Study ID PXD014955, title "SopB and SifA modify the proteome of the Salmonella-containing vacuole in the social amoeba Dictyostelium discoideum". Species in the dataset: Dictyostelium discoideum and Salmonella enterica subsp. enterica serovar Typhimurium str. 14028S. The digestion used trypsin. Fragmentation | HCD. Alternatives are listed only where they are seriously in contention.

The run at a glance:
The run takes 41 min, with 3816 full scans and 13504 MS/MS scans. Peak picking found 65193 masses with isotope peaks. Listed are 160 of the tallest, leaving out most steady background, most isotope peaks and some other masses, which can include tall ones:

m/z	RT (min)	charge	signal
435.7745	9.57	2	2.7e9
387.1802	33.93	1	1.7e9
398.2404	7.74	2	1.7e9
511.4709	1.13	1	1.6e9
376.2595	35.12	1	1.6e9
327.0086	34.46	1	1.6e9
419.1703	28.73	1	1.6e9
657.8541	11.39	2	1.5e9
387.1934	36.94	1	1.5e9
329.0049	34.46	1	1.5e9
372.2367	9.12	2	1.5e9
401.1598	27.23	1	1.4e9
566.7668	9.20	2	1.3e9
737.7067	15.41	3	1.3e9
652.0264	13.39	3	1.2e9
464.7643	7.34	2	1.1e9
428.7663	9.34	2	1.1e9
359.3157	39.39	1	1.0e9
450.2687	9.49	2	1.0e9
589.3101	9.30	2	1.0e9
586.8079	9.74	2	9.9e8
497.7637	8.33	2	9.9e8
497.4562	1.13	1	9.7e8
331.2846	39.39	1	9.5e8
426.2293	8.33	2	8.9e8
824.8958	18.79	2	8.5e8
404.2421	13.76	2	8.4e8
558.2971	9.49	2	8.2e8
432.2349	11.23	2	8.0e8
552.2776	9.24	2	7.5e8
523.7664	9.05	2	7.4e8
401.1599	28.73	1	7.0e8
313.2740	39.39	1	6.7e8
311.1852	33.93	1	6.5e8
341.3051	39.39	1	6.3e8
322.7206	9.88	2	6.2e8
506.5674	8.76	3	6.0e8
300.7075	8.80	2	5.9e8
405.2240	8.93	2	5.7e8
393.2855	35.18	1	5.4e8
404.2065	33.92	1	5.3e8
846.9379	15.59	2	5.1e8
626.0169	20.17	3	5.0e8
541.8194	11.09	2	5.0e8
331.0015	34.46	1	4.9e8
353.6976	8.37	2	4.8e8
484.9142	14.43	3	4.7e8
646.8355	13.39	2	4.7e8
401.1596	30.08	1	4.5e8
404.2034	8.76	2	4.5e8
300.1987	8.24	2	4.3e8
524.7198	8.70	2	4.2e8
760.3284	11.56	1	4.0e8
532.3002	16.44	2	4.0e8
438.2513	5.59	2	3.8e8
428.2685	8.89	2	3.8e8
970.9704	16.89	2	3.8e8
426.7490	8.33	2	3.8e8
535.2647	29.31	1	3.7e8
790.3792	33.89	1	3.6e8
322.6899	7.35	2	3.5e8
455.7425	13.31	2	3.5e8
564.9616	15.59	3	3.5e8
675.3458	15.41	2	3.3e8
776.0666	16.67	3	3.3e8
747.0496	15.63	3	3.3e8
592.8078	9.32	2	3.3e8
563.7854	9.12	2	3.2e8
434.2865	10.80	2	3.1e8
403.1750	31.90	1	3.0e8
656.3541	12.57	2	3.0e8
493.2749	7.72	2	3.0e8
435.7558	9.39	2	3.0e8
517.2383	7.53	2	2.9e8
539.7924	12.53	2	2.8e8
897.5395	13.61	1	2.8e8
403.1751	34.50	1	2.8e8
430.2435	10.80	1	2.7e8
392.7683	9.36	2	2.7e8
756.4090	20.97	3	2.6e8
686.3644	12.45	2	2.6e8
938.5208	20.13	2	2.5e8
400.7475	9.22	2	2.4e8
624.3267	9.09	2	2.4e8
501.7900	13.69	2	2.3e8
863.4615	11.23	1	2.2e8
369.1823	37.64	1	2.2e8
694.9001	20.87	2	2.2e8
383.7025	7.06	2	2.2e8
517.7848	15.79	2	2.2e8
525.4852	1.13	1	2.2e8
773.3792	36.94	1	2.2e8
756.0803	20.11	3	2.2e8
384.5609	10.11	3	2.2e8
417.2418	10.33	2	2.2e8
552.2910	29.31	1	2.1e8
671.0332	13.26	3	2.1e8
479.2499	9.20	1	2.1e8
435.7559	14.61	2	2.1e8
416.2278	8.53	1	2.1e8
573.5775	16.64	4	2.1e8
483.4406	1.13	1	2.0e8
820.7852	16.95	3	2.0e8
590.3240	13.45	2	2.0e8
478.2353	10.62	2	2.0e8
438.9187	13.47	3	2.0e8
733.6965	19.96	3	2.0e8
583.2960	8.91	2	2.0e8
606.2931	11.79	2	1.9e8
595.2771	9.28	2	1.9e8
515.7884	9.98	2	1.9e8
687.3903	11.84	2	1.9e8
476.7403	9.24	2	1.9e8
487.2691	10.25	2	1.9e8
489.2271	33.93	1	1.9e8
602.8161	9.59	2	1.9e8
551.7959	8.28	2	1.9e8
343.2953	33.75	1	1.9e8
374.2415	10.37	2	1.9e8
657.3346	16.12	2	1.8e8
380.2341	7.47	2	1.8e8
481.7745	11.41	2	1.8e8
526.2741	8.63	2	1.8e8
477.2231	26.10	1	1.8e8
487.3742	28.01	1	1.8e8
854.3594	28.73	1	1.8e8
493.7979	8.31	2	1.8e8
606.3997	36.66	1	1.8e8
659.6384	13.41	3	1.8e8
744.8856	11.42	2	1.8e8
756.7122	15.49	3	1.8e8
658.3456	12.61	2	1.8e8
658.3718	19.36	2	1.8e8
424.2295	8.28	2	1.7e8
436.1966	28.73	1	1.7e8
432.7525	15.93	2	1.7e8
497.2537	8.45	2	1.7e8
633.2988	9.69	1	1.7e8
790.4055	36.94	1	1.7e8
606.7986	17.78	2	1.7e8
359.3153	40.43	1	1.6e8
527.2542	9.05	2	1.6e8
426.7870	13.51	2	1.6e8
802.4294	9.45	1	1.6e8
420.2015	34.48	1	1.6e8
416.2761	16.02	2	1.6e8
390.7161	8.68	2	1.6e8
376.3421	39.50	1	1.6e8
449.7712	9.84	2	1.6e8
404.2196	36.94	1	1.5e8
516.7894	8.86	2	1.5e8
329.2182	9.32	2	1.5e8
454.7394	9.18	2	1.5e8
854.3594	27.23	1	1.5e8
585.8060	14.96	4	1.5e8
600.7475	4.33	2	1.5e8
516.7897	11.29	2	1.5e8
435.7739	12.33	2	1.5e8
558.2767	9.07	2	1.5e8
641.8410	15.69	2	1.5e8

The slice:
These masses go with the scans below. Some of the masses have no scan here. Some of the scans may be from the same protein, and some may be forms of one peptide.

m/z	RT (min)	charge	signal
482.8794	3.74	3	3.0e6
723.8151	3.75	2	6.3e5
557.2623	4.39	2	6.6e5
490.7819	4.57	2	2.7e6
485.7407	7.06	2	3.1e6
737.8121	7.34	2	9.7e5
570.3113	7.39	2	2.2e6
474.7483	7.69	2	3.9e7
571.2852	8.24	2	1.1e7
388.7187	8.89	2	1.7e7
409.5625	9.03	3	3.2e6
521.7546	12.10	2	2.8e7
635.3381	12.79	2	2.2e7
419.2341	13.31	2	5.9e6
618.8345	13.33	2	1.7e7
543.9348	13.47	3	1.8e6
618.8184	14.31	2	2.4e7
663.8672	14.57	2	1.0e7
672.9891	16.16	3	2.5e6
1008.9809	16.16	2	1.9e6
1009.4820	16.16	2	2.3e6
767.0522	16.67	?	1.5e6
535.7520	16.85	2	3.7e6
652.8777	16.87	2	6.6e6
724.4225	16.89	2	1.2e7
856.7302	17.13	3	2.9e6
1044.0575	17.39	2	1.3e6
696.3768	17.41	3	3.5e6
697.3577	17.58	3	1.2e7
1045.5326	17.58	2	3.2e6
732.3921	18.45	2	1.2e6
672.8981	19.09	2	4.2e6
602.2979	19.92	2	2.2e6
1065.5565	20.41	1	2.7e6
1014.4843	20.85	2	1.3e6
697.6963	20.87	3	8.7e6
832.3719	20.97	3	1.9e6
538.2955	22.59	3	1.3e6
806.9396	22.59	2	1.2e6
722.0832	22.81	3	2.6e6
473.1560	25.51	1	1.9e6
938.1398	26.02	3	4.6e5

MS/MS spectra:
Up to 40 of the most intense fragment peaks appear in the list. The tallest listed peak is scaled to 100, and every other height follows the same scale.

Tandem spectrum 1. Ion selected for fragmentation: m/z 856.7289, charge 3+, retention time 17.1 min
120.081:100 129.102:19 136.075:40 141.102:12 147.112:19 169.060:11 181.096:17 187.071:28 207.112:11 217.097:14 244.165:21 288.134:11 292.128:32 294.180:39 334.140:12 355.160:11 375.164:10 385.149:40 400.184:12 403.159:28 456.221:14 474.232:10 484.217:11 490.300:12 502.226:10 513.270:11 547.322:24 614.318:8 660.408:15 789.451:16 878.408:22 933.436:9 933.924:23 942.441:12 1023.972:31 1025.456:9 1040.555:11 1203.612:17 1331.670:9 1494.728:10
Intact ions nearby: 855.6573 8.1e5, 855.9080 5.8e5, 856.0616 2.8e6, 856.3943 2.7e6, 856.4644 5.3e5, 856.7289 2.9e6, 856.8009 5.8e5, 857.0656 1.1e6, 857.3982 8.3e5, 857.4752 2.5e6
First choice: EGFSVYQC(cam)TYQYNHELGPVFK via the M+2 peak
Assignment confidence: almost certain
Protein: Glutathione S-transferase domain-containing protein (efa1G, B0G141)
Peaks accounted for:
- imm. F, 120.081
- y1-H2O, 129.102
- imm. Y, 136.075
- y1, 147.112
- b2-H2O, 169.060
- b2, 187.071
- internal-YQ, 292.128
- y2, 294.180
- b3, 334.140
- b4-H2O, 403.159
- y4, 490.300
- b5-H2O, 502.226
- y5, 547.322
- y6, 660.408
- y7, 789.451
- y14 2+, 878.408
- y15-H2O 2+, 933.436
- y15-NH3 2+, 933.924
- y15 2+, 942.441
- y16 2+, 1023.972
- y9, 1040.555
- y10, 1203.612
- y11, 1331.670
- y12, 1494.728

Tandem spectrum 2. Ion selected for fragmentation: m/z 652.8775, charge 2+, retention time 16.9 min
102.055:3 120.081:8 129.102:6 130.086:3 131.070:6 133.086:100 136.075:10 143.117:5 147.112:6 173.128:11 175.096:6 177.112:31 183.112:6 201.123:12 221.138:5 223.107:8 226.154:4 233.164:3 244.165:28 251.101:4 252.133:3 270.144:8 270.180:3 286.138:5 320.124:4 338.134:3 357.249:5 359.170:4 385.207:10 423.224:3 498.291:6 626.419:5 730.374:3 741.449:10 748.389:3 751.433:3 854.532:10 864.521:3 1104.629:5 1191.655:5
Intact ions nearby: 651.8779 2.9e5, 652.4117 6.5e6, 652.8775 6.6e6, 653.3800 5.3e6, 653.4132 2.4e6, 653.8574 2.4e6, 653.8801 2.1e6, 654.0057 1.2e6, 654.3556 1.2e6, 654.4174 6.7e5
First choice: ISSYIDGLVIPK
Assignment confidence: almost certain
Protein: Citrate lyase subunit beta-like protein (clybl, Q54Q74)
Peaks accounted for:
- y1-H2O, 129.102
- y1-NH3, 130.086
- imm. Y, 136.075
- y1, 147.112
- a2, 173.128
- b2-H2O, 183.112
- b2, 201.123
- y2-H2O, 226.154
- y2, 244.165
- b3-H2O, 270.144
- internal-GLV, 270.180
- internal-IDG, 286.138
- internal-SSY-H2O, 320.124
- internal-SSY, 338.134
- y3, 357.249
- internal-DGLV, 385.207
- y6, 626.419
- y7, 741.449
- y8, 854.532
- y10, 1104.629
- y11, 1191.655

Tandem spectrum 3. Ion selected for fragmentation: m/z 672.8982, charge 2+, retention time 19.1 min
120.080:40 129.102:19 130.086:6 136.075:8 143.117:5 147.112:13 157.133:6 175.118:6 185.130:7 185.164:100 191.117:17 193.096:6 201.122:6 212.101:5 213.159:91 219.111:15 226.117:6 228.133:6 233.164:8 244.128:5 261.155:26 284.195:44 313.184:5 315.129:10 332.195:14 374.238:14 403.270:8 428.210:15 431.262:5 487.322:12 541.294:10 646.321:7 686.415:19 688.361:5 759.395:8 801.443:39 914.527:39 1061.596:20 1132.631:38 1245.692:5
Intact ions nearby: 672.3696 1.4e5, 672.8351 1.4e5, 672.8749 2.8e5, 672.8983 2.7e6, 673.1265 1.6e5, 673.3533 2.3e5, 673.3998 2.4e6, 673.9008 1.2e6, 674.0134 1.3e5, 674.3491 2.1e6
First choice: VLAFLDAQLLNK
Assignment confidence: almost certain
Protein: Glutathione S-transferase domain-containing protein (efa1G, B0G141)
Peaks accounted for:
- imm. F, 120.080
- y1-H2O, 129.102
- y1-NH3, 130.086
- y1, 147.112
- internal-LA-CO, 157.133
- internal-LA, 185.130
- a2, 185.164
- internal-AF-CO, 191.117
- b2, 213.159
- internal-AF, 219.111
- internal-LN, 228.133
- y2-NH3, 244.128
- y2, 261.155
- b3, 284.195
- internal-AQL, 313.184
- internal-DAQ, 315.129
- internal-LAF, 332.195
- y3, 374.238
- a4, 403.270
- internal-LDAQ, 428.210
- b4, 431.262
- y4, 487.322
- y6, 686.415
- y7, 801.443
- y8, 914.527
- y9, 1061.596
- y10, 1132.631

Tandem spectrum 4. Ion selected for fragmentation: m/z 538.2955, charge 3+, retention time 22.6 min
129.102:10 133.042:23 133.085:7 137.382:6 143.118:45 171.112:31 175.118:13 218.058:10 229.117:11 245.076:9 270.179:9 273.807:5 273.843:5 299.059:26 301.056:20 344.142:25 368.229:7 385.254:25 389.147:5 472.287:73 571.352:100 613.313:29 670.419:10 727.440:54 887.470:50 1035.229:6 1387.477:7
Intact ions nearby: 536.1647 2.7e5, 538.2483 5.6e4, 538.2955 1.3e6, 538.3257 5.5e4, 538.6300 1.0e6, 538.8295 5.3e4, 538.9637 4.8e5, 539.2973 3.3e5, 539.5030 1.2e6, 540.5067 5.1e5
First choice: GLVEDVIC(cam)GVVSPLR
Assignment confidence: almost certain
Protein: Acetyl-CoA C-acyltransferase (DDB_G0269588, Q55DN6)
Peaks accounted for:
- imm. C(cam), 133.042
- a2, 143.118
- b2, 171.112
- y1, 175.118
- internal-C(cam)G, 218.058
- internal-VE, 229.117
- internal-ED, 245.076
- b3, 270.179
- internal-VED, 344.142
- y3-NH3, 368.229
- y3, 385.254
- y4, 472.287
- y5, 571.352
- b6, 613.313
- y6, 670.419
- y7, 727.440
- y8, 887.470

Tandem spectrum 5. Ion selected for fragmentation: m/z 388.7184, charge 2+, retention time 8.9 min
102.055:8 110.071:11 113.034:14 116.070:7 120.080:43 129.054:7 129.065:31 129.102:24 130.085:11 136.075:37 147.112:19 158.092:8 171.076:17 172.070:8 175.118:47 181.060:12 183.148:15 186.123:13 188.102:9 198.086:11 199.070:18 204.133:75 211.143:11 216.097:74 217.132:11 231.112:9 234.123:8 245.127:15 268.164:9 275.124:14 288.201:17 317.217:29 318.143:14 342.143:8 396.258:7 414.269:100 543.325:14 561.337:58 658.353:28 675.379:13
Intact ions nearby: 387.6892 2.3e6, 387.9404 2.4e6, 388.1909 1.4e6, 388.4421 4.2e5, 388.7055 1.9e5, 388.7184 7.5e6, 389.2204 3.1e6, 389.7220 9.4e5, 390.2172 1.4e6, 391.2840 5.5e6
First choice: TNFPLGK
Assignment confidence: almost certain
Protein: Glutathione S-transferase domain-containing protein (efa1G, B0G141)
Peaks accounted for:
- imm. F, 120.080
- y1-H2O, 129.102
- y1-NH3, 130.085
- y1, 147.112
- internal-PL-CO, 183.148
- y2-H2O, 186.123
- a2, 188.102
- b2-H2O, 198.086
- b2-NH3, 199.070
- y2, 204.133
- internal-PL, 211.143
- b2, 216.097
- internal-FP-CO, 217.132
- internal-FP, 245.127
- internal-PLG, 268.164
- y3, 317.217
- y4-H2O, 396.258
- y4, 414.269
- y5, 561.337
- y6-NH3, 658.353
- y6, 675.379

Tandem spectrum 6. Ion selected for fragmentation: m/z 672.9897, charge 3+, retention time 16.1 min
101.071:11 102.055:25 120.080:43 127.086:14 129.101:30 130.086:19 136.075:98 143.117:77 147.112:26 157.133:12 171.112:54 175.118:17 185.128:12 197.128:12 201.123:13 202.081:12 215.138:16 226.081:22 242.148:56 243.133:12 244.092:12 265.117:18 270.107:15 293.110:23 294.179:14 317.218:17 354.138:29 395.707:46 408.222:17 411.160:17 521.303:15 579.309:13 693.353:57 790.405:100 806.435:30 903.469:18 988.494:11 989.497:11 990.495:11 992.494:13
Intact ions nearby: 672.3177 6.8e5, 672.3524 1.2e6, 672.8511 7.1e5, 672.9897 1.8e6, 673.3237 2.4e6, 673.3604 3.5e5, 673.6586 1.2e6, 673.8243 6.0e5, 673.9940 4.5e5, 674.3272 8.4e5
First choice: AVALYEYSSNEPGDINFK
Assignment confidence: highly likely
Protein: WH2 domain-containing protein (DDB_G0269708, Q55DC0)
Peaks accounted for:
- imm. E, 102.055
- imm. F, 120.080
- y1-H2O, 129.101
- y1-NH3, 130.086
- imm. Y, 136.075
- a2, 143.117
- y1, 147.112
- internal-AL-CO, 157.133
- b2, 171.112
- internal-AL, 185.128
- internal-SN, 202.081
- internal-NE-H2O, 226.081
- b3, 242.148
- internal-NE, 244.092
- internal-YE-CO, 265.117
- internal-PGD, 270.107
- internal-YE, 293.110
- y2, 294.179
- y7 2+, 395.707
- y3, 408.222
- y4, 521.303
- y6, 693.353
- y7, 790.405

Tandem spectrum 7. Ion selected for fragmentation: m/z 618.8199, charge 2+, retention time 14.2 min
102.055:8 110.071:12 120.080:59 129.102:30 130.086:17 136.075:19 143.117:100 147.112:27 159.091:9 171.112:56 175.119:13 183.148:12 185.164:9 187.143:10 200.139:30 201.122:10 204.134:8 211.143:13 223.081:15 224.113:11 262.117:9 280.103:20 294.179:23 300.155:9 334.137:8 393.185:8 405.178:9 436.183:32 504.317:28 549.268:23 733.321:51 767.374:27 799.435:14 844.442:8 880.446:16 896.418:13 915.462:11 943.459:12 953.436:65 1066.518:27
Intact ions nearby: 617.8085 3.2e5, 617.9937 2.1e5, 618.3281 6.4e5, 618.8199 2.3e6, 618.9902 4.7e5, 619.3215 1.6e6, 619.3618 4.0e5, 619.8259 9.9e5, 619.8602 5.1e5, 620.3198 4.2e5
First choice: AVIGEFALC(cam)EK
Assignment confidence: almost certain
Protein: Glutathione S-transferase domain-containing protein (efa1G, B0G141)
Peaks accounted for:
- imm. E, 102.055
- imm. F, 120.080
- y1-H2O, 129.102
- y1-NH3, 130.086
- a2, 143.117
- y1, 147.112
- b2, 171.112
- internal-IGE, 300.155
- internal-GEF, 334.137
- internal-GEFA, 405.178
- y3, 436.183
- y4, 549.268
- y6, 767.374
- y7, 896.418
- b9-H2O, 943.459
- y8, 953.436
- y9, 1066.518

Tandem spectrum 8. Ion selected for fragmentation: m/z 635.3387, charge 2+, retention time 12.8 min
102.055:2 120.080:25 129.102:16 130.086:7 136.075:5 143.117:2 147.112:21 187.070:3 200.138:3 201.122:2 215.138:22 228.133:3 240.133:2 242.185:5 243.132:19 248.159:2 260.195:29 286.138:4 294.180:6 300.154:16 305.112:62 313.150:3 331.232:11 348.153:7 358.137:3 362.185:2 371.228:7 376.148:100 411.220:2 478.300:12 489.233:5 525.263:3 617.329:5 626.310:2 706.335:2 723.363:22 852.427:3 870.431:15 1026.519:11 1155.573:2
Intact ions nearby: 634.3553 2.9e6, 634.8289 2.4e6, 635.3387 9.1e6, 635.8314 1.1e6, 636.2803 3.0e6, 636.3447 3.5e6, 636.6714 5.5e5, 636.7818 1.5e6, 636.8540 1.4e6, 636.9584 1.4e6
First choice: IEGVFPTNYTK via the M+1 peak
Assignment confidence: highly likely
Protein: WH2 domain-containing protein (DDB_G0269708, Q55DC0)
Peaks accounted for:
- imm. E, 102.055
- imm. F, 120.080
- y1-H2O, 129.102
- y1-NH3, 130.086
- imm. Y, 136.075
- y1, 147.112
- a2, 215.138
- b2, 243.132
- y2, 248.159
- internal-EGV, 286.138
- b3, 300.154
- internal-PTN, 313.150
- y6 2+, 362.185
- y3, 411.220
- y4, 525.263
- y5, 626.310
- y6-NH3, 706.335
- y6, 723.363
- y7-H2O, 852.427
- y7, 870.431
- y9, 1026.519

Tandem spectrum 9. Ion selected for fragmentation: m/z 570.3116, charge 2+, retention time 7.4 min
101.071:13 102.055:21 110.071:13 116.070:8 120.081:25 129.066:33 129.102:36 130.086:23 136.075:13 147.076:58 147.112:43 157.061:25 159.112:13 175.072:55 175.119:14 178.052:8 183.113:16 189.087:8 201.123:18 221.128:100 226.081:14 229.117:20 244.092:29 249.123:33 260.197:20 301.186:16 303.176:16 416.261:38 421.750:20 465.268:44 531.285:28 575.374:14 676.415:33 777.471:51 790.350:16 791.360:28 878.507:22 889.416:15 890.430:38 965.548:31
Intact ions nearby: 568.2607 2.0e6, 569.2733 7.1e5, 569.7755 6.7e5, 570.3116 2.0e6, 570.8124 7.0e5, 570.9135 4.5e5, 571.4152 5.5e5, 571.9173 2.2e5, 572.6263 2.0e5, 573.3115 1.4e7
First choice: SSSTTTTTIIK
Assignment confidence: almost certain
Protein: Citrate lyase subunit beta-like protein (clybl, Q54Q74)
Peaks accounted for:
- y1-H2O, 129.102
- y1-NH3, 130.086
- a2, 147.076
- y1, 147.112
- b2-H2O, 157.061
- b2, 175.072
- b3-H2O, 244.092
- y2, 260.197
- y5, 575.374
- y6, 676.415
- y7, 777.471
- y8, 878.507
- y9, 965.548

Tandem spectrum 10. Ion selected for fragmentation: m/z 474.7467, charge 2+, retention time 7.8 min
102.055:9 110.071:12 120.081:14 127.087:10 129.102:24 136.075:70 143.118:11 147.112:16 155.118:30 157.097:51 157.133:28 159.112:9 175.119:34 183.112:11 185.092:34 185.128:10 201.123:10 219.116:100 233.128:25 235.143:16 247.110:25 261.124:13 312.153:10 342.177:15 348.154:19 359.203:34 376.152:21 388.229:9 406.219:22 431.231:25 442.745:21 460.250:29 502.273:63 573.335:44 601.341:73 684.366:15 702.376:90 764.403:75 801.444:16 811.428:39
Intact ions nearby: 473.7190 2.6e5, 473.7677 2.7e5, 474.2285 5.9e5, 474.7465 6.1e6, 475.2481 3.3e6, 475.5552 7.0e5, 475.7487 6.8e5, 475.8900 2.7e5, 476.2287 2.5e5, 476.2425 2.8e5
First choice: SPYVNVNR
Assignment confidence: almost certain
Protein: Glutathione S-transferase domain-containing protein (efa1G, B0G141)
Peaks accounted for:
- imm. Y, 136.075
- a2, 157.097
- y1, 175.119
- b2, 185.092
- b3, 348.154
- y3, 388.229
- y7 2+, 431.231
- y4, 502.273
- y5, 601.341
- y6, 764.403

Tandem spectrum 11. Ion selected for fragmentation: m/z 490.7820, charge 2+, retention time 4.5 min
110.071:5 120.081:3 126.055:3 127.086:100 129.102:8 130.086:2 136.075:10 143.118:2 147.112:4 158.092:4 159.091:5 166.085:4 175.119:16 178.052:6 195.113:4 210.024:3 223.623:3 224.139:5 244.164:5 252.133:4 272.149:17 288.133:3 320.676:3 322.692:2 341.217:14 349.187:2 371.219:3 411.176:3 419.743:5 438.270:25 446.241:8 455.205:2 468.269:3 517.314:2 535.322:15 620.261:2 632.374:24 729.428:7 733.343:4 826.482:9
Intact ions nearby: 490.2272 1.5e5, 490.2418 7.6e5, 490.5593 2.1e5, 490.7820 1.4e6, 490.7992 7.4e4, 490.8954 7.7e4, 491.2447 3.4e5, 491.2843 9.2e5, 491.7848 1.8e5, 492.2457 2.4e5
First choice: (cam)-PPPPPPPPK
Assignment confidence: highly likely
Protein: WH2 domain-containing protein (DDB_G0269708, Q55DC0) (or a close relative)
Peaks accounted for:
- a1, 127.086
- y1-H2O, 129.102
- y1-NH3, 130.086
- y1, 147.112
- internal-PP, 195.113
- a2, 224.139
- y2, 244.164
- b2, 252.133
- y3, 341.217
- b3, 349.187
- y4, 438.270
- b4, 446.241
- y5, 535.322
- y6, 632.374
- y7, 729.428
- y8, 826.482

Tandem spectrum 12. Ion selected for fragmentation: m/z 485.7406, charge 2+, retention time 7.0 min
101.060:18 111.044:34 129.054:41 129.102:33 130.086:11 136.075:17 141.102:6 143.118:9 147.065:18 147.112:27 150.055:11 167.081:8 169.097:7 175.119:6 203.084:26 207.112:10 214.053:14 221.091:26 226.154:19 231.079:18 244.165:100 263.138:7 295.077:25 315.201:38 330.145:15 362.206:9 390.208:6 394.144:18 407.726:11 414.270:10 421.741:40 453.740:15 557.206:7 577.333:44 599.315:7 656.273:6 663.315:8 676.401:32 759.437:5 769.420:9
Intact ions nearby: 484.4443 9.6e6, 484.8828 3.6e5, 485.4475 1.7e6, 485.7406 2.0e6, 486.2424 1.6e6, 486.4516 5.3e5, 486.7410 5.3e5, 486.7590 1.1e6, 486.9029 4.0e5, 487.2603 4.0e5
First choice: M(ox)M(ox)VYVAPK
Assignment confidence: almost certain
Protein: Glutathione S-transferase domain-containing protein (efa1G, B0G141)
Peaks accounted for:
- y1-H2O, 129.102
- y1-NH3, 130.086
- imm. Y, 136.075
- internal-AP-CO, 141.102
- y1, 147.112
- internal-AP, 169.097
- y2-H2O, 226.154
- b2-CH4SO, 231.079
- y2, 244.165
- internal-VY, 263.138
- b2, 295.077
- y3, 315.201
- b3-CH4SO, 330.145
- internal-VYV, 362.206
- b3, 394.144
- y4, 414.270
- parent-CH4SO 2+, 453.740
- b4, 557.206
- y5, 577.333
- b5, 656.273
- b6-CH4SO, 663.315
- y6, 676.401
- y7-CH4SO, 759.437

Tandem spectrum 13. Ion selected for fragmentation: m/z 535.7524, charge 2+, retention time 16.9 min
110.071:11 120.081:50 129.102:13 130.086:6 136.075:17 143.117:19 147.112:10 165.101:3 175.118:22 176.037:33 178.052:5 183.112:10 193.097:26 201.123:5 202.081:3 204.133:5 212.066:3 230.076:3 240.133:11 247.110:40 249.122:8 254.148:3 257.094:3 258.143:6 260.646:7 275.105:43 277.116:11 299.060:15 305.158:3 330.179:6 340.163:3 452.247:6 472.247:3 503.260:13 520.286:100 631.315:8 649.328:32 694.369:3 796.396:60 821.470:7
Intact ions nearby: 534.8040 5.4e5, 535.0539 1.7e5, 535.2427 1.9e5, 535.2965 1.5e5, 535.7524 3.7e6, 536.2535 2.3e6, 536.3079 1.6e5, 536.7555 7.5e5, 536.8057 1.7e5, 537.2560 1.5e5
First choice: (fo)-M(ox)VFEPTFR
Assignment confidence: highly likely
Protein: Glutathione S-transferase domain-containing protein (efa1G, B0G141)
Peaks accounted for:
- imm. F, 120.081
- y1, 175.118
- b1, 176.037
- a2, 247.110
- internal-TF, 249.122
- b2-H2O, 257.094
- y4 2+, 260.646
- b2, 275.105
- internal-FE, 277.116
- y2-NH3, 305.158
- y4-NH3, 503.260
- y4, 520.286
- y5-H2O, 631.315
- y5, 649.328
- y6, 796.396

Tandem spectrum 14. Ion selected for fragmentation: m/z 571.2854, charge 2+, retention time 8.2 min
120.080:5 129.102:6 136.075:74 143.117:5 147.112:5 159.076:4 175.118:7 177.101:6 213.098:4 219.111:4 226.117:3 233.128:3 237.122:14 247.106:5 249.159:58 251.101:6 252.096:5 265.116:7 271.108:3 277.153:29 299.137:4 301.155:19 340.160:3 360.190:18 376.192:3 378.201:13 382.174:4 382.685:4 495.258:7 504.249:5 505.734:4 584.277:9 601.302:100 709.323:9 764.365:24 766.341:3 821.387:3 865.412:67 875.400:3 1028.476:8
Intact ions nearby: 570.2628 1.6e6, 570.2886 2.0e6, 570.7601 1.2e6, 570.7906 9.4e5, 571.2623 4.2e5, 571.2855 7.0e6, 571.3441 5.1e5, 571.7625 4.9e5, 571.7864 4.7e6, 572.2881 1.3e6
First choice: LYTYPQNSR
Assignment confidence: almost certain
Protein: Glutathione S-transferase domain-containing protein (efa1G, B0G141)
Peaks accounted for:
- imm. Y, 136.075
- y1, 175.118
- internal-PQ, 226.117
- internal-YT-CO, 237.122
- internal-YT-H2O, 247.106
- a2, 249.159
- internal-YT, 265.116
- b2, 277.153
- y5 2+, 301.155
- internal-PQN, 340.160
- b3-H2O, 360.190
- y3, 376.192
- b3, 378.201
- y6 2+, 382.685
- y4, 504.249
- y8-H2O 2+, 505.734
- y5-NH3, 584.277
- y5, 601.302
- y6, 764.365
- y7, 865.412
- y8, 1028.476

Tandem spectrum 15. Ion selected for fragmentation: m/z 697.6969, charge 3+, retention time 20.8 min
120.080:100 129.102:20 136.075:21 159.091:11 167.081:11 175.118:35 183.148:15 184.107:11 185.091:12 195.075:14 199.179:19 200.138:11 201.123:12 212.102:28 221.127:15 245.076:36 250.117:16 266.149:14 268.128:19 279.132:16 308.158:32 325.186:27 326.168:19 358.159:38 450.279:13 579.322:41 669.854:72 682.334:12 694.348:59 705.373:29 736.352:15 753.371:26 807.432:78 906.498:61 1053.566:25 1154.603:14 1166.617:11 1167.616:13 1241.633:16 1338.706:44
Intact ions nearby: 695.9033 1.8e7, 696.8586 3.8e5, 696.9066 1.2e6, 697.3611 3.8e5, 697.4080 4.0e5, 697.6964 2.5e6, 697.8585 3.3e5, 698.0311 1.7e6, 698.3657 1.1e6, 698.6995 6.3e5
First choice: NPLDELAPSTFVLDEFKR
Assignment confidence: almost certain
Protein: Glutathione S-transferase domain-containing protein (efa1G, B0G141)
Peaks accounted for:
- imm. F, 120.080
- internal-PS-H2O, 167.081
- y1, 175.118
- a2, 184.107
- internal-PS, 185.091
- b2-NH3, 195.075
- b2, 212.102
- internal-DE, 245.076
- b3-NH3, 308.158
- b3, 325.186
- internal-PLD, 326.168
- internal-LDE, 358.159
- y3, 450.279
- y4, 579.322
- y11 2+, 669.854
- b6, 682.334
- y5, 694.348
- y12 2+, 705.373
- b7-NH3, 736.352
- b7, 753.371
- y6, 807.432
- y7, 906.498
- y8, 1053.566
- y9, 1154.603
- y11, 1338.706

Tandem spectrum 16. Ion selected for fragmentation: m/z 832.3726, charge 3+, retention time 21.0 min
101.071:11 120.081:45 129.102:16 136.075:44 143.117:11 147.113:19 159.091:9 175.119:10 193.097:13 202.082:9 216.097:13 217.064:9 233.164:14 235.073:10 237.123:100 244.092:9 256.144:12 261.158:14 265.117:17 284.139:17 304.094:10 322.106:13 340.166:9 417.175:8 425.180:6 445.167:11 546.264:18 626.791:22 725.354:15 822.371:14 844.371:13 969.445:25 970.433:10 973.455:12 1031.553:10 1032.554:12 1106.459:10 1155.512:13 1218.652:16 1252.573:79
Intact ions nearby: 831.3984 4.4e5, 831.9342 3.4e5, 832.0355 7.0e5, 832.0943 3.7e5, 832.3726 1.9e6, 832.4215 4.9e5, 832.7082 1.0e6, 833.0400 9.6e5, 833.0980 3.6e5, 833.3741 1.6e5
First choice: TYSNNEVSM(ox)SIPWFFEHFDK via the M+1 peak
Assignment confidence: highly likely
Protein: Glutathione S-transferase domain-containing protein (efa1G, B0G141)
Peaks accounted for:
- imm. F, 120.081
- y1-H2O, 129.102
- imm. Y, 136.075
- y1, 147.113
- imm. W, 159.091
- internal-SN, 202.082
- internal-NE-CO, 216.097
- internal-SM(ox)-H2O, 217.064
- internal-SM(ox), 235.073
- a2, 237.123
- internal-NE, 244.092
- internal-PW-CO, 256.144
- b2, 265.117
- internal-PW, 284.139
- internal-SM(ox)S-H2O, 304.094
- internal-SM(ox)S, 322.106
- internal-SNNE, 445.167
- y4, 546.264
- y9 2+, 626.791
- y6, 822.371
- internal-PWFFEH, 844.371
- y7, 969.445
- y8, 1155.512
- y9, 1252.573

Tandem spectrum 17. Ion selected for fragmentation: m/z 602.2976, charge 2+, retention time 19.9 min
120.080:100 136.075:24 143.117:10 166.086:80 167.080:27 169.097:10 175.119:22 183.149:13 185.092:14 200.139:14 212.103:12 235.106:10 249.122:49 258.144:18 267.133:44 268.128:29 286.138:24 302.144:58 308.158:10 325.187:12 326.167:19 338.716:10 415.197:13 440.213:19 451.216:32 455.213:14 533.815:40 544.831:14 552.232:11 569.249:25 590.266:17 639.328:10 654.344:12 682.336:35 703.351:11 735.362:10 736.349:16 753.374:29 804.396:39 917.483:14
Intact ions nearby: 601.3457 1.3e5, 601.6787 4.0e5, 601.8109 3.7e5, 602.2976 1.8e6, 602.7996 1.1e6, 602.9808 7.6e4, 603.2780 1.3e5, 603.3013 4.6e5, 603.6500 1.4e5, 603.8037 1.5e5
Compared with scan 15, this peptide measures about 887.49 Da lighter. The peaks in common include scan 15's b2, b3, b6 and b7. Moved by the same mass: scan 15's y11 to 451.216 (y4 here).
First choice: NPLDELAPSTF
Assignment confidence: almost certain
Protein: Glutathione S-transferase domain-containing protein (efa1G, B0G141)
Peaks accounted for:
- imm. F, 120.080
- y1, 166.086
- internal-PS-H2O, 167.080
- internal-AP, 169.097
- internal-PS, 185.092
- b2, 212.103
- y2-H2O, 249.122
- y2, 267.133
- internal-PST-H2O, 268.128
- internal-PST, 286.138
- b3-NH3, 308.158
- b3, 325.187
- internal-PLD, 326.167
- b4, 440.213
- y4, 451.216
- internal-PLDE, 455.213
- b5-NH3, 552.232
- b5, 569.249
- internal-PLDELA, 639.328
- a6, 654.344
- b6, 682.336
- b7-H2O, 735.362
- b7-NH3, 736.349
- b7, 753.374

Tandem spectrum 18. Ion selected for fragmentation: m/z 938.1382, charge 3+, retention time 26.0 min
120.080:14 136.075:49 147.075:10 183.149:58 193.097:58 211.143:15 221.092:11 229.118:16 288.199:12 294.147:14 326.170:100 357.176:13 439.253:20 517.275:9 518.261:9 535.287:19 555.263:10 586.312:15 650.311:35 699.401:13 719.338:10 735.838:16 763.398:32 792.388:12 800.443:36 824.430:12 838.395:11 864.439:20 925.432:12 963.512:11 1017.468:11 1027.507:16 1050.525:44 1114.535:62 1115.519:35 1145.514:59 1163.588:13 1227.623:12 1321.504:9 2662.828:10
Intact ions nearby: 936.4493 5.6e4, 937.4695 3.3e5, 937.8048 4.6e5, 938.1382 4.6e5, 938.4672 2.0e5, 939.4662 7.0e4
First choice: GYSN(deam)GSLHSIQPIDLLSYTLDQLM(ox)K via the M+2 peak
Assignment confidence: highly likely
Protein: Acetyl-CoA C-acyltransferase (DDB_G0269588, Q55DN6)
Peaks accounted for:
- imm. Y, 136.075
- internal-PI-CO, 183.149
- a2, 193.097
- internal-PI, 211.143
- b2, 221.092
- internal-ID, 229.118
- y2, 294.147
- internal-PID, 326.170
- internal-LDQ, 357.176
- internal-PIDL, 439.253
- y4-H2O, 517.275
- y4-NH3, 518.261
- y4, 535.287
- y5-CH4SO, 586.312
- y5, 650.311
- y6-CH4SO, 699.401
- b14 2+, 735.838
- y6, 763.398
- b15 2+, 792.388
- y7-CH4SO, 800.443
- y14-H2O 2+, 824.430
- y7, 864.439
- y8-CH4SO, 963.512
- b10, 1017.468
- y8, 1027.507
- y9, 1114.535
- b11, 1145.514
- y10, 1227.623

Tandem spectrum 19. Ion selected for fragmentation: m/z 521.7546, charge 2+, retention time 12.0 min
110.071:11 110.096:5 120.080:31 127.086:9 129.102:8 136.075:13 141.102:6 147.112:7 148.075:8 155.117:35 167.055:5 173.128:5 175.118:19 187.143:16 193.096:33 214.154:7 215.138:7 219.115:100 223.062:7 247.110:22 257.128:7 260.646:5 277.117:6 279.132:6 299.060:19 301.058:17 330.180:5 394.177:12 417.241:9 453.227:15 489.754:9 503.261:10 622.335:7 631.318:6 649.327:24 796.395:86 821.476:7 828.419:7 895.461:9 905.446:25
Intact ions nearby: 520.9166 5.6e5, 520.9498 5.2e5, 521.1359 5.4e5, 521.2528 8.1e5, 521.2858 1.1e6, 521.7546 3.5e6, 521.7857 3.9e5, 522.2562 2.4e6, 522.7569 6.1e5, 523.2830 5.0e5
Compared with scan 13, the neutral mass is about 28.00 Da lighter. Shared peaks include that scan's y1, y4 2+, y5 and y6. Moved by the same mass: scan 13's b2 to 247.110.
First choice: M(ox)VFEPTFR
Assignment confidence: almost certain
Protein: Glutathione S-transferase domain-containing protein (efa1G, B0G141)
Peaks accounted for:
- imm. F, 120.080
- y1, 175.118
- a2, 219.115
- b2, 247.110
- y4 2+, 260.646
- internal-FE, 277.117
- b3-CH4SO, 330.180
- b3, 394.177
- parent-CH4SO 2+, 489.754
- y4-NH3, 503.261
- y5-H2O, 631.318
- y5, 649.327
- y6, 796.395
- y7, 895.461

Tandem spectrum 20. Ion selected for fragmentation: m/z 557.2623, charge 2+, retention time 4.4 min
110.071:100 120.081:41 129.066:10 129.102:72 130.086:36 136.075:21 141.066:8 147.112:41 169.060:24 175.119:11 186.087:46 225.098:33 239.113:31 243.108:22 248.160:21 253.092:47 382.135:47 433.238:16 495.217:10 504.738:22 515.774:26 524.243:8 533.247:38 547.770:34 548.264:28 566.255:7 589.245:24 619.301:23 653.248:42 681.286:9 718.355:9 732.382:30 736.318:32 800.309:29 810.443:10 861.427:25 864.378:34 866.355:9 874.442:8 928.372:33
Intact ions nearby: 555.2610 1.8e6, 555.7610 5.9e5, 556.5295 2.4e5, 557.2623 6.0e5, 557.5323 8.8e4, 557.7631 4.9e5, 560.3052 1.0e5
First choice: (fo)-SHELADNATK
Assignment confidence: more likely than not
Lower-ranked matches: S(fo)HELADNATK - less likely
Too few site-determining ions to place the modification firmly.
Protein: Acetyl-CoA C-acyltransferase (DDB_G0269588, Q55DN6)
Peaks accounted for (top candidate):
- imm. H, 110.071
- y1-H2O, 129.102
- y1-NH3, 130.086
- y1, 147.112
- internal-NA, 186.087
- a2, 225.098
- y2, 248.160
- b2, 253.092
- b3, 382.135
- y4, 433.238
- b4, 495.217
- y5, 548.264
- b5, 566.255
- y6, 619.301
- b6, 681.286
- y7, 732.382
- y8, 861.427
- b8, 866.355

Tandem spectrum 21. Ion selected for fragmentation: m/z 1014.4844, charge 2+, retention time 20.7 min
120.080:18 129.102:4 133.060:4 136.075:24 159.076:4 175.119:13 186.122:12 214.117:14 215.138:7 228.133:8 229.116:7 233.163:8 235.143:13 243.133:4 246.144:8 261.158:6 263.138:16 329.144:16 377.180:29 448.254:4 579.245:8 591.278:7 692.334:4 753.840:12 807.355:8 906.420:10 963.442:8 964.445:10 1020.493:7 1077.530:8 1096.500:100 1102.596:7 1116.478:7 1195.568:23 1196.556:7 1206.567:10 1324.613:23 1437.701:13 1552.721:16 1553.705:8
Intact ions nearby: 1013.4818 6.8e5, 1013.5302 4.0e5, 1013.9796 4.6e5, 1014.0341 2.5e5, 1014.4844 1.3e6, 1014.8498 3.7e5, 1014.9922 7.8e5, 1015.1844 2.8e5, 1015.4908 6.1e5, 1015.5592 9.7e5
First choice: YVNVDIEVPAFNFETDR
Assignment confidence: almost certain
Protein: Glutathione S-transferase domain-containing protein (efa1G, B0G141)
Peaks accounted for:
- imm. F, 120.080
- imm. Y, 136.075
- y1, 175.119
- internal-VN-CO, 186.122
- internal-VN, 214.117
- internal-IE-CO, 215.138
- internal-DI, 229.116
- a2, 235.143
- internal-IE, 243.133
- b2, 263.138
- internal-NVD, 329.144
- b3, 377.180
- b5, 591.278
- y9, 1096.500
- y10, 1195.568
- y11, 1324.613
- y12, 1437.701
- y13, 1552.721

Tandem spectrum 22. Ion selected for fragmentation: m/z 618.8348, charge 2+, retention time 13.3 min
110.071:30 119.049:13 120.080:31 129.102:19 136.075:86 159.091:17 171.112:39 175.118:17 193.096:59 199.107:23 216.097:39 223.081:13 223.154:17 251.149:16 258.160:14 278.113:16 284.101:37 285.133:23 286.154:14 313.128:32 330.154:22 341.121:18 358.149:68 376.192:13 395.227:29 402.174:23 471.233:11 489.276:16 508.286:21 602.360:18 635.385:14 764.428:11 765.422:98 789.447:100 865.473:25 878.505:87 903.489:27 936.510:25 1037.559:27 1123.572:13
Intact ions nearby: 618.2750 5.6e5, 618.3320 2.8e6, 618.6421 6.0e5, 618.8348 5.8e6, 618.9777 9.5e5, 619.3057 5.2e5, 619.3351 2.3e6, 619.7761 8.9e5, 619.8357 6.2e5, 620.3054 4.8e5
First choice: TPTATELLYAR via the M+1 peak
Assignment confidence: highly likely
Protein: Citrate lyase subunit beta-like protein (clybl, Q54Q74)
Peaks accounted for:
- imm. Y, 136.075
- a2, 171.112
- y1, 175.118
- b2, 199.107
- y5, 635.385
- y6, 764.428
- y7, 865.473
- y8, 936.510
- y9, 1037.559

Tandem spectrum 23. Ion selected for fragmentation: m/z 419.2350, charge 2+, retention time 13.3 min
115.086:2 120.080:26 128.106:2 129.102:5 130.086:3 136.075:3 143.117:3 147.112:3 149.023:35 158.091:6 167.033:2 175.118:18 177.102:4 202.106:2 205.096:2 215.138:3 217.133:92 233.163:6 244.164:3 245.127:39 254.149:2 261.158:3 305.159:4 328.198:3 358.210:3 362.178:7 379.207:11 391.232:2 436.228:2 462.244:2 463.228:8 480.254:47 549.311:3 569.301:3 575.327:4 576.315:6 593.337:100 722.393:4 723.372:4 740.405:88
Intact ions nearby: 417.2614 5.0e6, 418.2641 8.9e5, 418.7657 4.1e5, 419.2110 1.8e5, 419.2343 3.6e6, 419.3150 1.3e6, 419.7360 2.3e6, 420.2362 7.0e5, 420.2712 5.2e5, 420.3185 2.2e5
First choice: PFLTGFR
Assignment confidence: almost certain
Protein: Glutathione S-transferase domain-containing protein (efa1G, B0G141)
Peaks accounted for:
- imm. F, 120.080
- y1-NH3, 158.091
- y1, 175.118
- internal-GF-CO, 177.102
- internal-GF, 205.096
- internal-LT, 215.138
- a2, 217.133
- internal-FL-CO, 233.163
- b2, 245.127
- internal-FL, 261.158
- y2-NH3, 305.159
- b3, 358.210
- y3-NH3, 362.178
- y3, 379.207
- y4-H2O, 462.244
- y4-NH3, 463.228
- y4, 480.254
- y5-H2O, 575.327
- y5-NH3, 576.315
- y5, 593.337
- y6-H2O, 722.393
- y6-NH3, 723.372
- y6, 740.405

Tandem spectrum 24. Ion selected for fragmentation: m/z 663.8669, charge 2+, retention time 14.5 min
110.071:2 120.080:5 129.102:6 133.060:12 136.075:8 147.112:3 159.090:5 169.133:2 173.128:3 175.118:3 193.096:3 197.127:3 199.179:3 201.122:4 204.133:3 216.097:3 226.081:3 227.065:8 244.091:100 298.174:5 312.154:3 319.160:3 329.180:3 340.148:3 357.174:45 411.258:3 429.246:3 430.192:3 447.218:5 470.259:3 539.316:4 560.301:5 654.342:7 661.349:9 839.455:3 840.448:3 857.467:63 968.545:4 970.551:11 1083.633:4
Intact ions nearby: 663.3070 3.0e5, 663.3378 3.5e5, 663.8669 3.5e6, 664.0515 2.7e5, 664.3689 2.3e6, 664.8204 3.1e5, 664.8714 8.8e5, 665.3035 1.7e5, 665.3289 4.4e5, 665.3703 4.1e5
First choice: DQIIPVTLQDGK
Assignment confidence: almost certain
Protein: Acetyl-CoA C-acyltransferase (DDB_G0269588, Q55DN6)
Peaks accounted for:
- y1-H2O, 129.102
- y1, 147.112
- internal-PV-CO, 169.133
- internal-VT-CO, 173.128
- internal-PV, 197.127
- internal-VT, 201.122
- y2, 204.133
- a2, 216.097
- b2-H2O, 226.081
- b2-NH3, 227.065
- b2, 244.091
- internal-PVT, 298.174
- y3, 319.160
- a3, 329.180
- b3-NH3, 340.148
- b3, 357.174
- internal-IPVT, 411.258
- y4-NH3, 430.192
- y4, 447.218
- b4, 470.259
- internal-PVTLQ, 539.316
- y5, 560.301
- internal-PVTLQD, 654.342
- y6, 661.349
- y8-H2O, 839.455
- y8-NH3, 840.448
- y8, 857.467
- y9, 970.551
- y10, 1083.633

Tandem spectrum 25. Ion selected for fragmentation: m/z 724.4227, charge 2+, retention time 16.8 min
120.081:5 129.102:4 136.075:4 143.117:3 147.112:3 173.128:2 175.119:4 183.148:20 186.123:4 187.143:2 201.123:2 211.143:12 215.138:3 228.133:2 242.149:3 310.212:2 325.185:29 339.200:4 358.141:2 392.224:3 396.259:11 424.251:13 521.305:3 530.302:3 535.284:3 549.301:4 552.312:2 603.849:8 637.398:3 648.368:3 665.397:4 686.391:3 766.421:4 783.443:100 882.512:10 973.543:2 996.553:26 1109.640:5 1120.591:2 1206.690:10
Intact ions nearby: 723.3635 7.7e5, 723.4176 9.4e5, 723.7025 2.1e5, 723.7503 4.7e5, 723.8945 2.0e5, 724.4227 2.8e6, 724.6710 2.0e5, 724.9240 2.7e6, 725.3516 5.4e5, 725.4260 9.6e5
First choice: AGLPINVPGVQLNR
Assignment confidence: almost certain
Protein: Acetyl-CoA C-acyltransferase (DDB_G0269588, Q55DN6)
Peaks accounted for:
- y1, 175.119
- internal-LP-CO, 183.148
- internal-LP, 211.143
- internal-IN, 228.133
- b3, 242.149
- internal-PIN, 325.185
- b4, 339.200
- y7 2+, 392.224
- internal-PINV, 424.251
- internal-PINVP, 521.305
- y4, 530.302
- b6-NH3, 549.301
- y11 2+, 603.849
- a7, 637.398
- b7-NH3, 648.368
- b7, 665.397
- y6, 686.391
- y7-NH3, 766.421
- y7, 783.443
- y8, 882.512
- y9, 996.553
- y10, 1109.640
- y11, 1206.690

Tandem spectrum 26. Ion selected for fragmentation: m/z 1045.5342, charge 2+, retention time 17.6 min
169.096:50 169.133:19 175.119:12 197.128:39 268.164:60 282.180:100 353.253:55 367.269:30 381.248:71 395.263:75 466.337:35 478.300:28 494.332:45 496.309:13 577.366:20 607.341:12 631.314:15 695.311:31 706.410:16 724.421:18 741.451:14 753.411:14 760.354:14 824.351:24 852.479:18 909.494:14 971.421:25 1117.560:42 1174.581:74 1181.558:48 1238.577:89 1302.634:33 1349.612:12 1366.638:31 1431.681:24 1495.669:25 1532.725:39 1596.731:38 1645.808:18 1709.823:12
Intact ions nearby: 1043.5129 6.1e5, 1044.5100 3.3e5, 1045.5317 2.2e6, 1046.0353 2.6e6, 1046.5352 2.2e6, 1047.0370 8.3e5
First choice: VPALLTEQGPLFESNTM(ox)AR
Assignment confidence: almost certain
Protein: Glutathione S-transferase domain-containing protein (efa1G, B0G141)
Peaks accounted for:
- internal-PA, 169.096
- a2, 169.133
- y1, 175.119
- b2, 197.128
- b3, 268.164
- internal-PAL, 282.180
- a4, 353.253
- b4, 381.248
- internal-PALL, 395.263
- a5, 466.337
- b5, 494.332
- internal-PALLT, 496.309
- b6-H2O, 577.366
- y6-CH4SO, 631.314
- y6, 695.311
- b7-H2O, 706.410
- b7, 724.421
- y7-CH4SO, 760.354
- y7, 824.351
- b8, 852.479
- b9, 909.494
- y8, 971.421
- y10-CH4SO, 1117.560
- y11-CH4SO, 1174.581
- y10, 1181.558
- y11, 1238.577
- y12-CH4SO, 1302.634
- y12-NH3, 1349.612
- y12, 1366.638
- y13-CH4SO, 1431.681
- y13, 1495.669
- y14-CH4SO, 1532.725
- y14, 1596.731
- y15-CH4SO, 1645.808
- y15, 1709.823

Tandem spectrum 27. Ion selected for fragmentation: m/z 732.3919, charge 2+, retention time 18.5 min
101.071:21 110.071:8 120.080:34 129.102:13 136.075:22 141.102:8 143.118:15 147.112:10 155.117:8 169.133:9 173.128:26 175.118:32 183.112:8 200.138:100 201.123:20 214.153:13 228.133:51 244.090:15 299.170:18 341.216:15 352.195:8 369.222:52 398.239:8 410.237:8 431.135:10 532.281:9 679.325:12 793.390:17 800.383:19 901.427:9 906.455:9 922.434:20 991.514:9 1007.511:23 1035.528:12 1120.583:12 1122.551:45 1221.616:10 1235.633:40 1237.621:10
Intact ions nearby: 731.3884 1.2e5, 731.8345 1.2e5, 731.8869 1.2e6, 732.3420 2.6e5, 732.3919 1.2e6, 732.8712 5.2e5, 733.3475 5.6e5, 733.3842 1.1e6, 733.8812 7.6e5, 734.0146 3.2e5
First choice: NILSIENFYPPR via the M+1 peak
Assignment confidence: almost certain
Protein: Citrate lyase subunit beta-like protein (clybl, Q54Q74)
Peaks accounted for:
- imm. F, 120.080
- imm. Y, 136.075
- internal-LS-CO, 173.128
- y1, 175.118
- internal-LS-H2O, 183.112
- a2, 200.138
- internal-LS, 201.123
- b2, 228.133
- internal-EN, 244.090
- b3, 341.216
- y3-NH3, 352.195
- y3, 369.222
- b4-H2O, 410.237
- y4, 532.281
- y6, 793.390
- y7, 922.434
- y8, 1035.528
- y9, 1122.551
- y10, 1235.633

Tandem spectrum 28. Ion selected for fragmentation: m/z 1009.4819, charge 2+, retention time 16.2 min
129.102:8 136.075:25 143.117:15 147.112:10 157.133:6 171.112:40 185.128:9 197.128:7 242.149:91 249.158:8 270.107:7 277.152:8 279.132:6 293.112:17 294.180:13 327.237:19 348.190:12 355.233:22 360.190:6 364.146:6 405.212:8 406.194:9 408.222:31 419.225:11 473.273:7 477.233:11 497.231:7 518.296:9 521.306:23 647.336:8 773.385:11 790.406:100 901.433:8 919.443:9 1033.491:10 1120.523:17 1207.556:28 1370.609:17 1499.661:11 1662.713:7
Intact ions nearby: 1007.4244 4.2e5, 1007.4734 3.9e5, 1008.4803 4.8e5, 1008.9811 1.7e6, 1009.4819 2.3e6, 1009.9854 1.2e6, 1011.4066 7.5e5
First choice: AVALYEYSSNEPGDINFK via the M+1 peak
Assignment confidence: almost certain
Protein: WH2 domain-containing protein (DDB_G0269708, Q55DC0)
Peaks accounted for:
- y1-H2O, 129.102
- imm. Y, 136.075
- a2, 143.117
- y1, 147.112
- internal-AL-CO, 157.133
- b2, 171.112
- internal-AL, 185.128
- b3, 242.149
- internal-PGD, 270.107
- y2-NH3, 277.152
- internal-YE, 293.112
- y2, 294.180
- a4, 327.237
- internal-ALY, 348.190
- b4, 355.233
- internal-LYE, 406.194
- y3, 408.222
- internal-ALYE, 477.233
- internal-PGDIN, 497.231
- b5, 518.296
- y4, 521.306
- b6, 647.336
- y7-NH3, 773.385
- y7, 790.406
- y8-H2O, 901.433
- y8, 919.443
- y9, 1033.491
- y10, 1120.523
- y11, 1207.556
- y12, 1370.609
- y13, 1499.661
- y14, 1662.713

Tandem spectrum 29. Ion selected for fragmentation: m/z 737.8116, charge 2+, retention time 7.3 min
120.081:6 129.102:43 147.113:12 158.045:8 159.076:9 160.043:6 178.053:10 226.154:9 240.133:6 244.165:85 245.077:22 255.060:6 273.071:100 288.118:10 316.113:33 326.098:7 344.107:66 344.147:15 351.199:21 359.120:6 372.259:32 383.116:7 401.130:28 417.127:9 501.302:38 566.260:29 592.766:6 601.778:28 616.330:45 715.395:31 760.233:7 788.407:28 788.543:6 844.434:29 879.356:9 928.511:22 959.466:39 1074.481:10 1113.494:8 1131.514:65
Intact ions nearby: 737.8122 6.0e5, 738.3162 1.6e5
First choice: (fo)-EDAGDDEVDEKPK
Assignment confidence: highly likely
Protein: Glutathione S-transferase domain-containing protein (efa1G, B0G141)
Peaks accounted for:
- y1-H2O, 129.102
- y1, 147.113
- b1, 158.045
- y2-H2O, 226.154
- y2, 244.165
- a2, 245.077
- b2-H2O, 255.060
- b2, 273.071
- a3, 316.113
- b3-H2O, 326.098
- b3, 344.107
- internal-DEV, 344.147
- internal-DAGD, 359.120
- y3, 372.259
- b4-H2O, 383.116
- b4, 401.130
- internal-GDDE, 417.127
- y4, 501.302
- y10 2+, 566.260
- y11-H2O 2+, 592.766
- y11 2+, 601.778
- y5, 616.330
- y6, 715.395
- b7, 760.233
- y7, 844.434
- y8, 959.466
- y9, 1074.481
- y10-H2O, 1113.494
- y10, 1131.514

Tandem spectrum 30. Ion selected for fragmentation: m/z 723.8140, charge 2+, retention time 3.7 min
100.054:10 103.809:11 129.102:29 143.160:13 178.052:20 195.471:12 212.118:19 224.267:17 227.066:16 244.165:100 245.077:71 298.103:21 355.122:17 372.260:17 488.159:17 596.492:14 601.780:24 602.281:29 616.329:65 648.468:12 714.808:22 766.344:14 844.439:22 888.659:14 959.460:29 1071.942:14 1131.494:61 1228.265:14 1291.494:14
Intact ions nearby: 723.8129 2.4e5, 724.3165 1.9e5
Compared with scan 29, this peptide measures about 28.00 Da lighter. The peaks in common include that scan's y2, y3, y5, y7, y8 and y11 2+. Moved by the same mass: scan 29's b2 to 245.077.
First choice: EDAGDDEVDEKPK
Assignment confidence: almost certain
Protein: Glutathione S-transferase domain-containing protein (efa1G, B0G141)
Peaks accounted for:
- y1-H2O, 129.102
- b2-H2O, 227.066
- y2, 244.165
- b2, 245.077
- b3-H2O, 298.103
- b4-H2O, 355.122
- y3, 372.260
- b5, 488.159
- y11 2+, 601.780
- y11 2+ M+1, 602.281
- y5, 616.329
- parent-H2O 2+, 714.808
- y7, 844.439
- y8, 959.460

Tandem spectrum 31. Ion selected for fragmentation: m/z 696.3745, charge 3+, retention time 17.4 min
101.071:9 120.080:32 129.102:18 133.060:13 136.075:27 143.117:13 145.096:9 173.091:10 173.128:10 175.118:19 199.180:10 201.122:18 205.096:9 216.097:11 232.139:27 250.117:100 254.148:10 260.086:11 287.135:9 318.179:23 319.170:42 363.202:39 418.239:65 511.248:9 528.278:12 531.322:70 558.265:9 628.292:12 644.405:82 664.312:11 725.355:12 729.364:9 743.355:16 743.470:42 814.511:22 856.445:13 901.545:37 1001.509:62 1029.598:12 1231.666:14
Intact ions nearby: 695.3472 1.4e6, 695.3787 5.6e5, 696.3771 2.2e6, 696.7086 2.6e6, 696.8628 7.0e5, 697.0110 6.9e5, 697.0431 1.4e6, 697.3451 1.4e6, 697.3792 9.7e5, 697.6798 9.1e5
First choice: ISAANASQISDGASAVLLVSGR
Assignment confidence: almost certain
Protein: Acetyl-CoA C-acyltransferase (DDB_G0269588, Q55DN6)
Peaks accounted for:
- imm. Q, 101.071
- a2, 173.128
- y1, 175.118
- b2, 201.122
- internal-SQ, 216.097
- y2, 232.139
- b3-H2O, 254.148
- internal-SDG, 260.086
- internal-ASQ, 287.135
- y3, 319.170
- y4, 418.239
- b6-NH3, 511.248
- b6, 528.278
- y5, 531.322
- y6, 644.405
- b8-H2O, 725.355
- y7, 743.470
- y8, 814.511
- b9, 856.445
- y9, 901.545
- y11, 1029.598
- y13, 1231.666

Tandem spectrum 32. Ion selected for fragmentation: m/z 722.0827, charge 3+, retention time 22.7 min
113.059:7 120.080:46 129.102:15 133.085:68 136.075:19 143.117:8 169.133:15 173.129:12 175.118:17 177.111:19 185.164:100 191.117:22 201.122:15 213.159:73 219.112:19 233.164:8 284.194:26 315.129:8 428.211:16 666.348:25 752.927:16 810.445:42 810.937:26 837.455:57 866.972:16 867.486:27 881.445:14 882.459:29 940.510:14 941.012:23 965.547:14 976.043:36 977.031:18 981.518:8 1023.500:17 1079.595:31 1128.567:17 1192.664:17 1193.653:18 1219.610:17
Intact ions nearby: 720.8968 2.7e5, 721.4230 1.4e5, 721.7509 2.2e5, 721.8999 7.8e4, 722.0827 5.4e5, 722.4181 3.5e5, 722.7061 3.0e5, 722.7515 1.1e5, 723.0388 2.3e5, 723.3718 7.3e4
First choice: VLAFLDAQLLNKPFLTGFR via the M+1 peak
Assignment confidence: almost certain
Protein: Glutathione S-transferase domain-containing protein (efa1G, B0G141)
Peaks accounted for:
- imm. F, 120.080
- y1, 175.118
- a2, 185.164
- internal-AF-CO, 191.117
- b2, 213.159
- internal-AF, 219.112
- b3, 284.194
- internal-DAQ, 315.129
- internal-LDAQ, 428.211
- y13 2+, 752.927
- y14 2+, 810.445
- y7, 837.455
- y15 2+, 866.972
- y16 2+, 940.510
- y16 2+ M+1, 941.012
- y8, 965.547
- y17 2+, 976.043
- y9, 1079.595
- y10, 1192.664

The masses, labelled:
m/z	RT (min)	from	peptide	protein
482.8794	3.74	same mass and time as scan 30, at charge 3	EDAGDDEVDEKPK	efa1G
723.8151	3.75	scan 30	EDAGDDEVDEKPK	efa1G
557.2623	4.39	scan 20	(fo)-SHELADNATK (site uncertain)	Acetyl-CoA C-acyltransferase (Q55DN6)
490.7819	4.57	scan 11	(cam)-PPPPPPPPK	WH2 domain-containing protein (Q55DC0) (or a close relative)
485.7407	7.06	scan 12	M(ox)M(ox)VYVAPK	efa1G
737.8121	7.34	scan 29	(fo)-EDAGDDEVDEKPK	efa1G
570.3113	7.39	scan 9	SSSTTTTTIIK	clybl
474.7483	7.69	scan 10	SPYVNVNR	efa1G
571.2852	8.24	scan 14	LYTYPQNSR	efa1G
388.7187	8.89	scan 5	TNFPLGK	efa1G
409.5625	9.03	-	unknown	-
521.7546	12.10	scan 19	M(ox)VFEPTFR	efa1G
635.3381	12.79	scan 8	IEGVFPTNYTK via the M+1 peak	WH2 domain-containing protein (Q55DC0)
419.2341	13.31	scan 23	PFLTGFR	efa1G
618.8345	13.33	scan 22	TPTATELLYAR via the M+1 peak	clybl
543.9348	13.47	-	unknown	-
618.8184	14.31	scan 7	AVIGEFALC(cam)EK	efa1G
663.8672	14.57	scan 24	DQIIPVTLQDGK	Acetyl-CoA C-acyltransferase (Q55DN6)
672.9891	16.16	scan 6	AVALYEYSSNEPGDINFK	WH2 domain-containing protein (Q55DC0)
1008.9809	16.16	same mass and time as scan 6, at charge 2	AVALYEYSSNEPGDINFK	WH2 domain-containing protein (Q55DC0)
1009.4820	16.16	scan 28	AVALYEYSSNEPGDINFK via the M+1 peak	WH2 domain-containing protein (Q55DC0)
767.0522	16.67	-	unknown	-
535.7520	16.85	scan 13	(fo)-M(ox)VFEPTFR	efa1G
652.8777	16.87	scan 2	ISSYIDGLVIPK	clybl
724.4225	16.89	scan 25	AGLPINVPGVQLNR	Acetyl-CoA C-acyltransferase (Q55DN6)
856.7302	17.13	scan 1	EGFSVYQC(cam)TYQYNHELGPVFK via the M+2 peak	efa1G
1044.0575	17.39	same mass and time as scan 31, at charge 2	ISAANASQISDGASAVLLVSGR	Acetyl-CoA C-acyltransferase (Q55DN6)
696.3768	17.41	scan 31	ISAANASQISDGASAVLLVSGR	Acetyl-CoA C-acyltransferase (Q55DN6)
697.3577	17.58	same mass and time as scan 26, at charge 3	VPALLTEQGPLFESNTM(ox)AR	efa1G
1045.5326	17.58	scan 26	VPALLTEQGPLFESNTM(ox)AR	efa1G
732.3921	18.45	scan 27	NILSIENFYPPR via the M+1 peak	clybl
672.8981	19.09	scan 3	VLAFLDAQLLNK	efa1G
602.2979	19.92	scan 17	NPLDELAPSTF	efa1G
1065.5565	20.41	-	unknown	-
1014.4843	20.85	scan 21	YVNVDIEVPAFNFETDR	efa1G
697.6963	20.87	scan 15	NPLDELAPSTFVLDEFKR	efa1G
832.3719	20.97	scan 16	TYSNNEVSM(ox)SIPWFFEHFDK via the M+1 peak	efa1G
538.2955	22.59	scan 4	GLVEDVIC(cam)GVVSPLR	Acetyl-CoA C-acyltransferase (Q55DN6)
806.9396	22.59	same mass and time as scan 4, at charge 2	GLVEDVIC(cam)GVVSPLR	Acetyl-CoA C-acyltransferase (Q55DN6)
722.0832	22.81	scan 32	VLAFLDAQLLNKPFLTGFR via the M+1 peak	efa1G
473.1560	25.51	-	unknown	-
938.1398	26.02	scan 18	GYSN(deam)GSLHSIQPIDLLSYTLDQLM(ox)K via the M+2 peak	Acetyl-CoA C-acyltransferase (Q55DN6)

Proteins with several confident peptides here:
- Scans 1, 3, 5, 7, 10, 12, 13, 14, 15, 16, 17, 19, 21, 23, 26, 29, 30 and 32: 16 peptides of Glutathione S-transferase domain-containing protein (efa1G, B0G141). These scans cover residues 5-13, 23-39, 46-71, 135-153, 171-186, 199-217, 235-247 and 250-308 of its 410 residues.
- Scans 2, 9, 22 and 27: 4 peptides of Citrate lyase subunit beta-like protein (clybl, Q54Q74). These scans cover residues 24-34, 134-145, 226-236 and 339-350 of its 360 residues.
- Scans 4, 18, 20, 24, 25 and 31: 6 peptides of Acetyl-CoA C-acyltransferase (DDB_G0269588, Q55DN6). These scans cover residues 22-46, 54-68, 82-95, 179-188, 194-205 and 235-256 of its 394 residues.
- Scans 6, 8, 11 and 28: 3 peptides of WH2 domain-containing protein (DDB_G0269708, Q55DC0). These scans cover residues 2-10, 257-274 and 293-303 of its 305 residues. 1 of the peptides could also come from a close relative.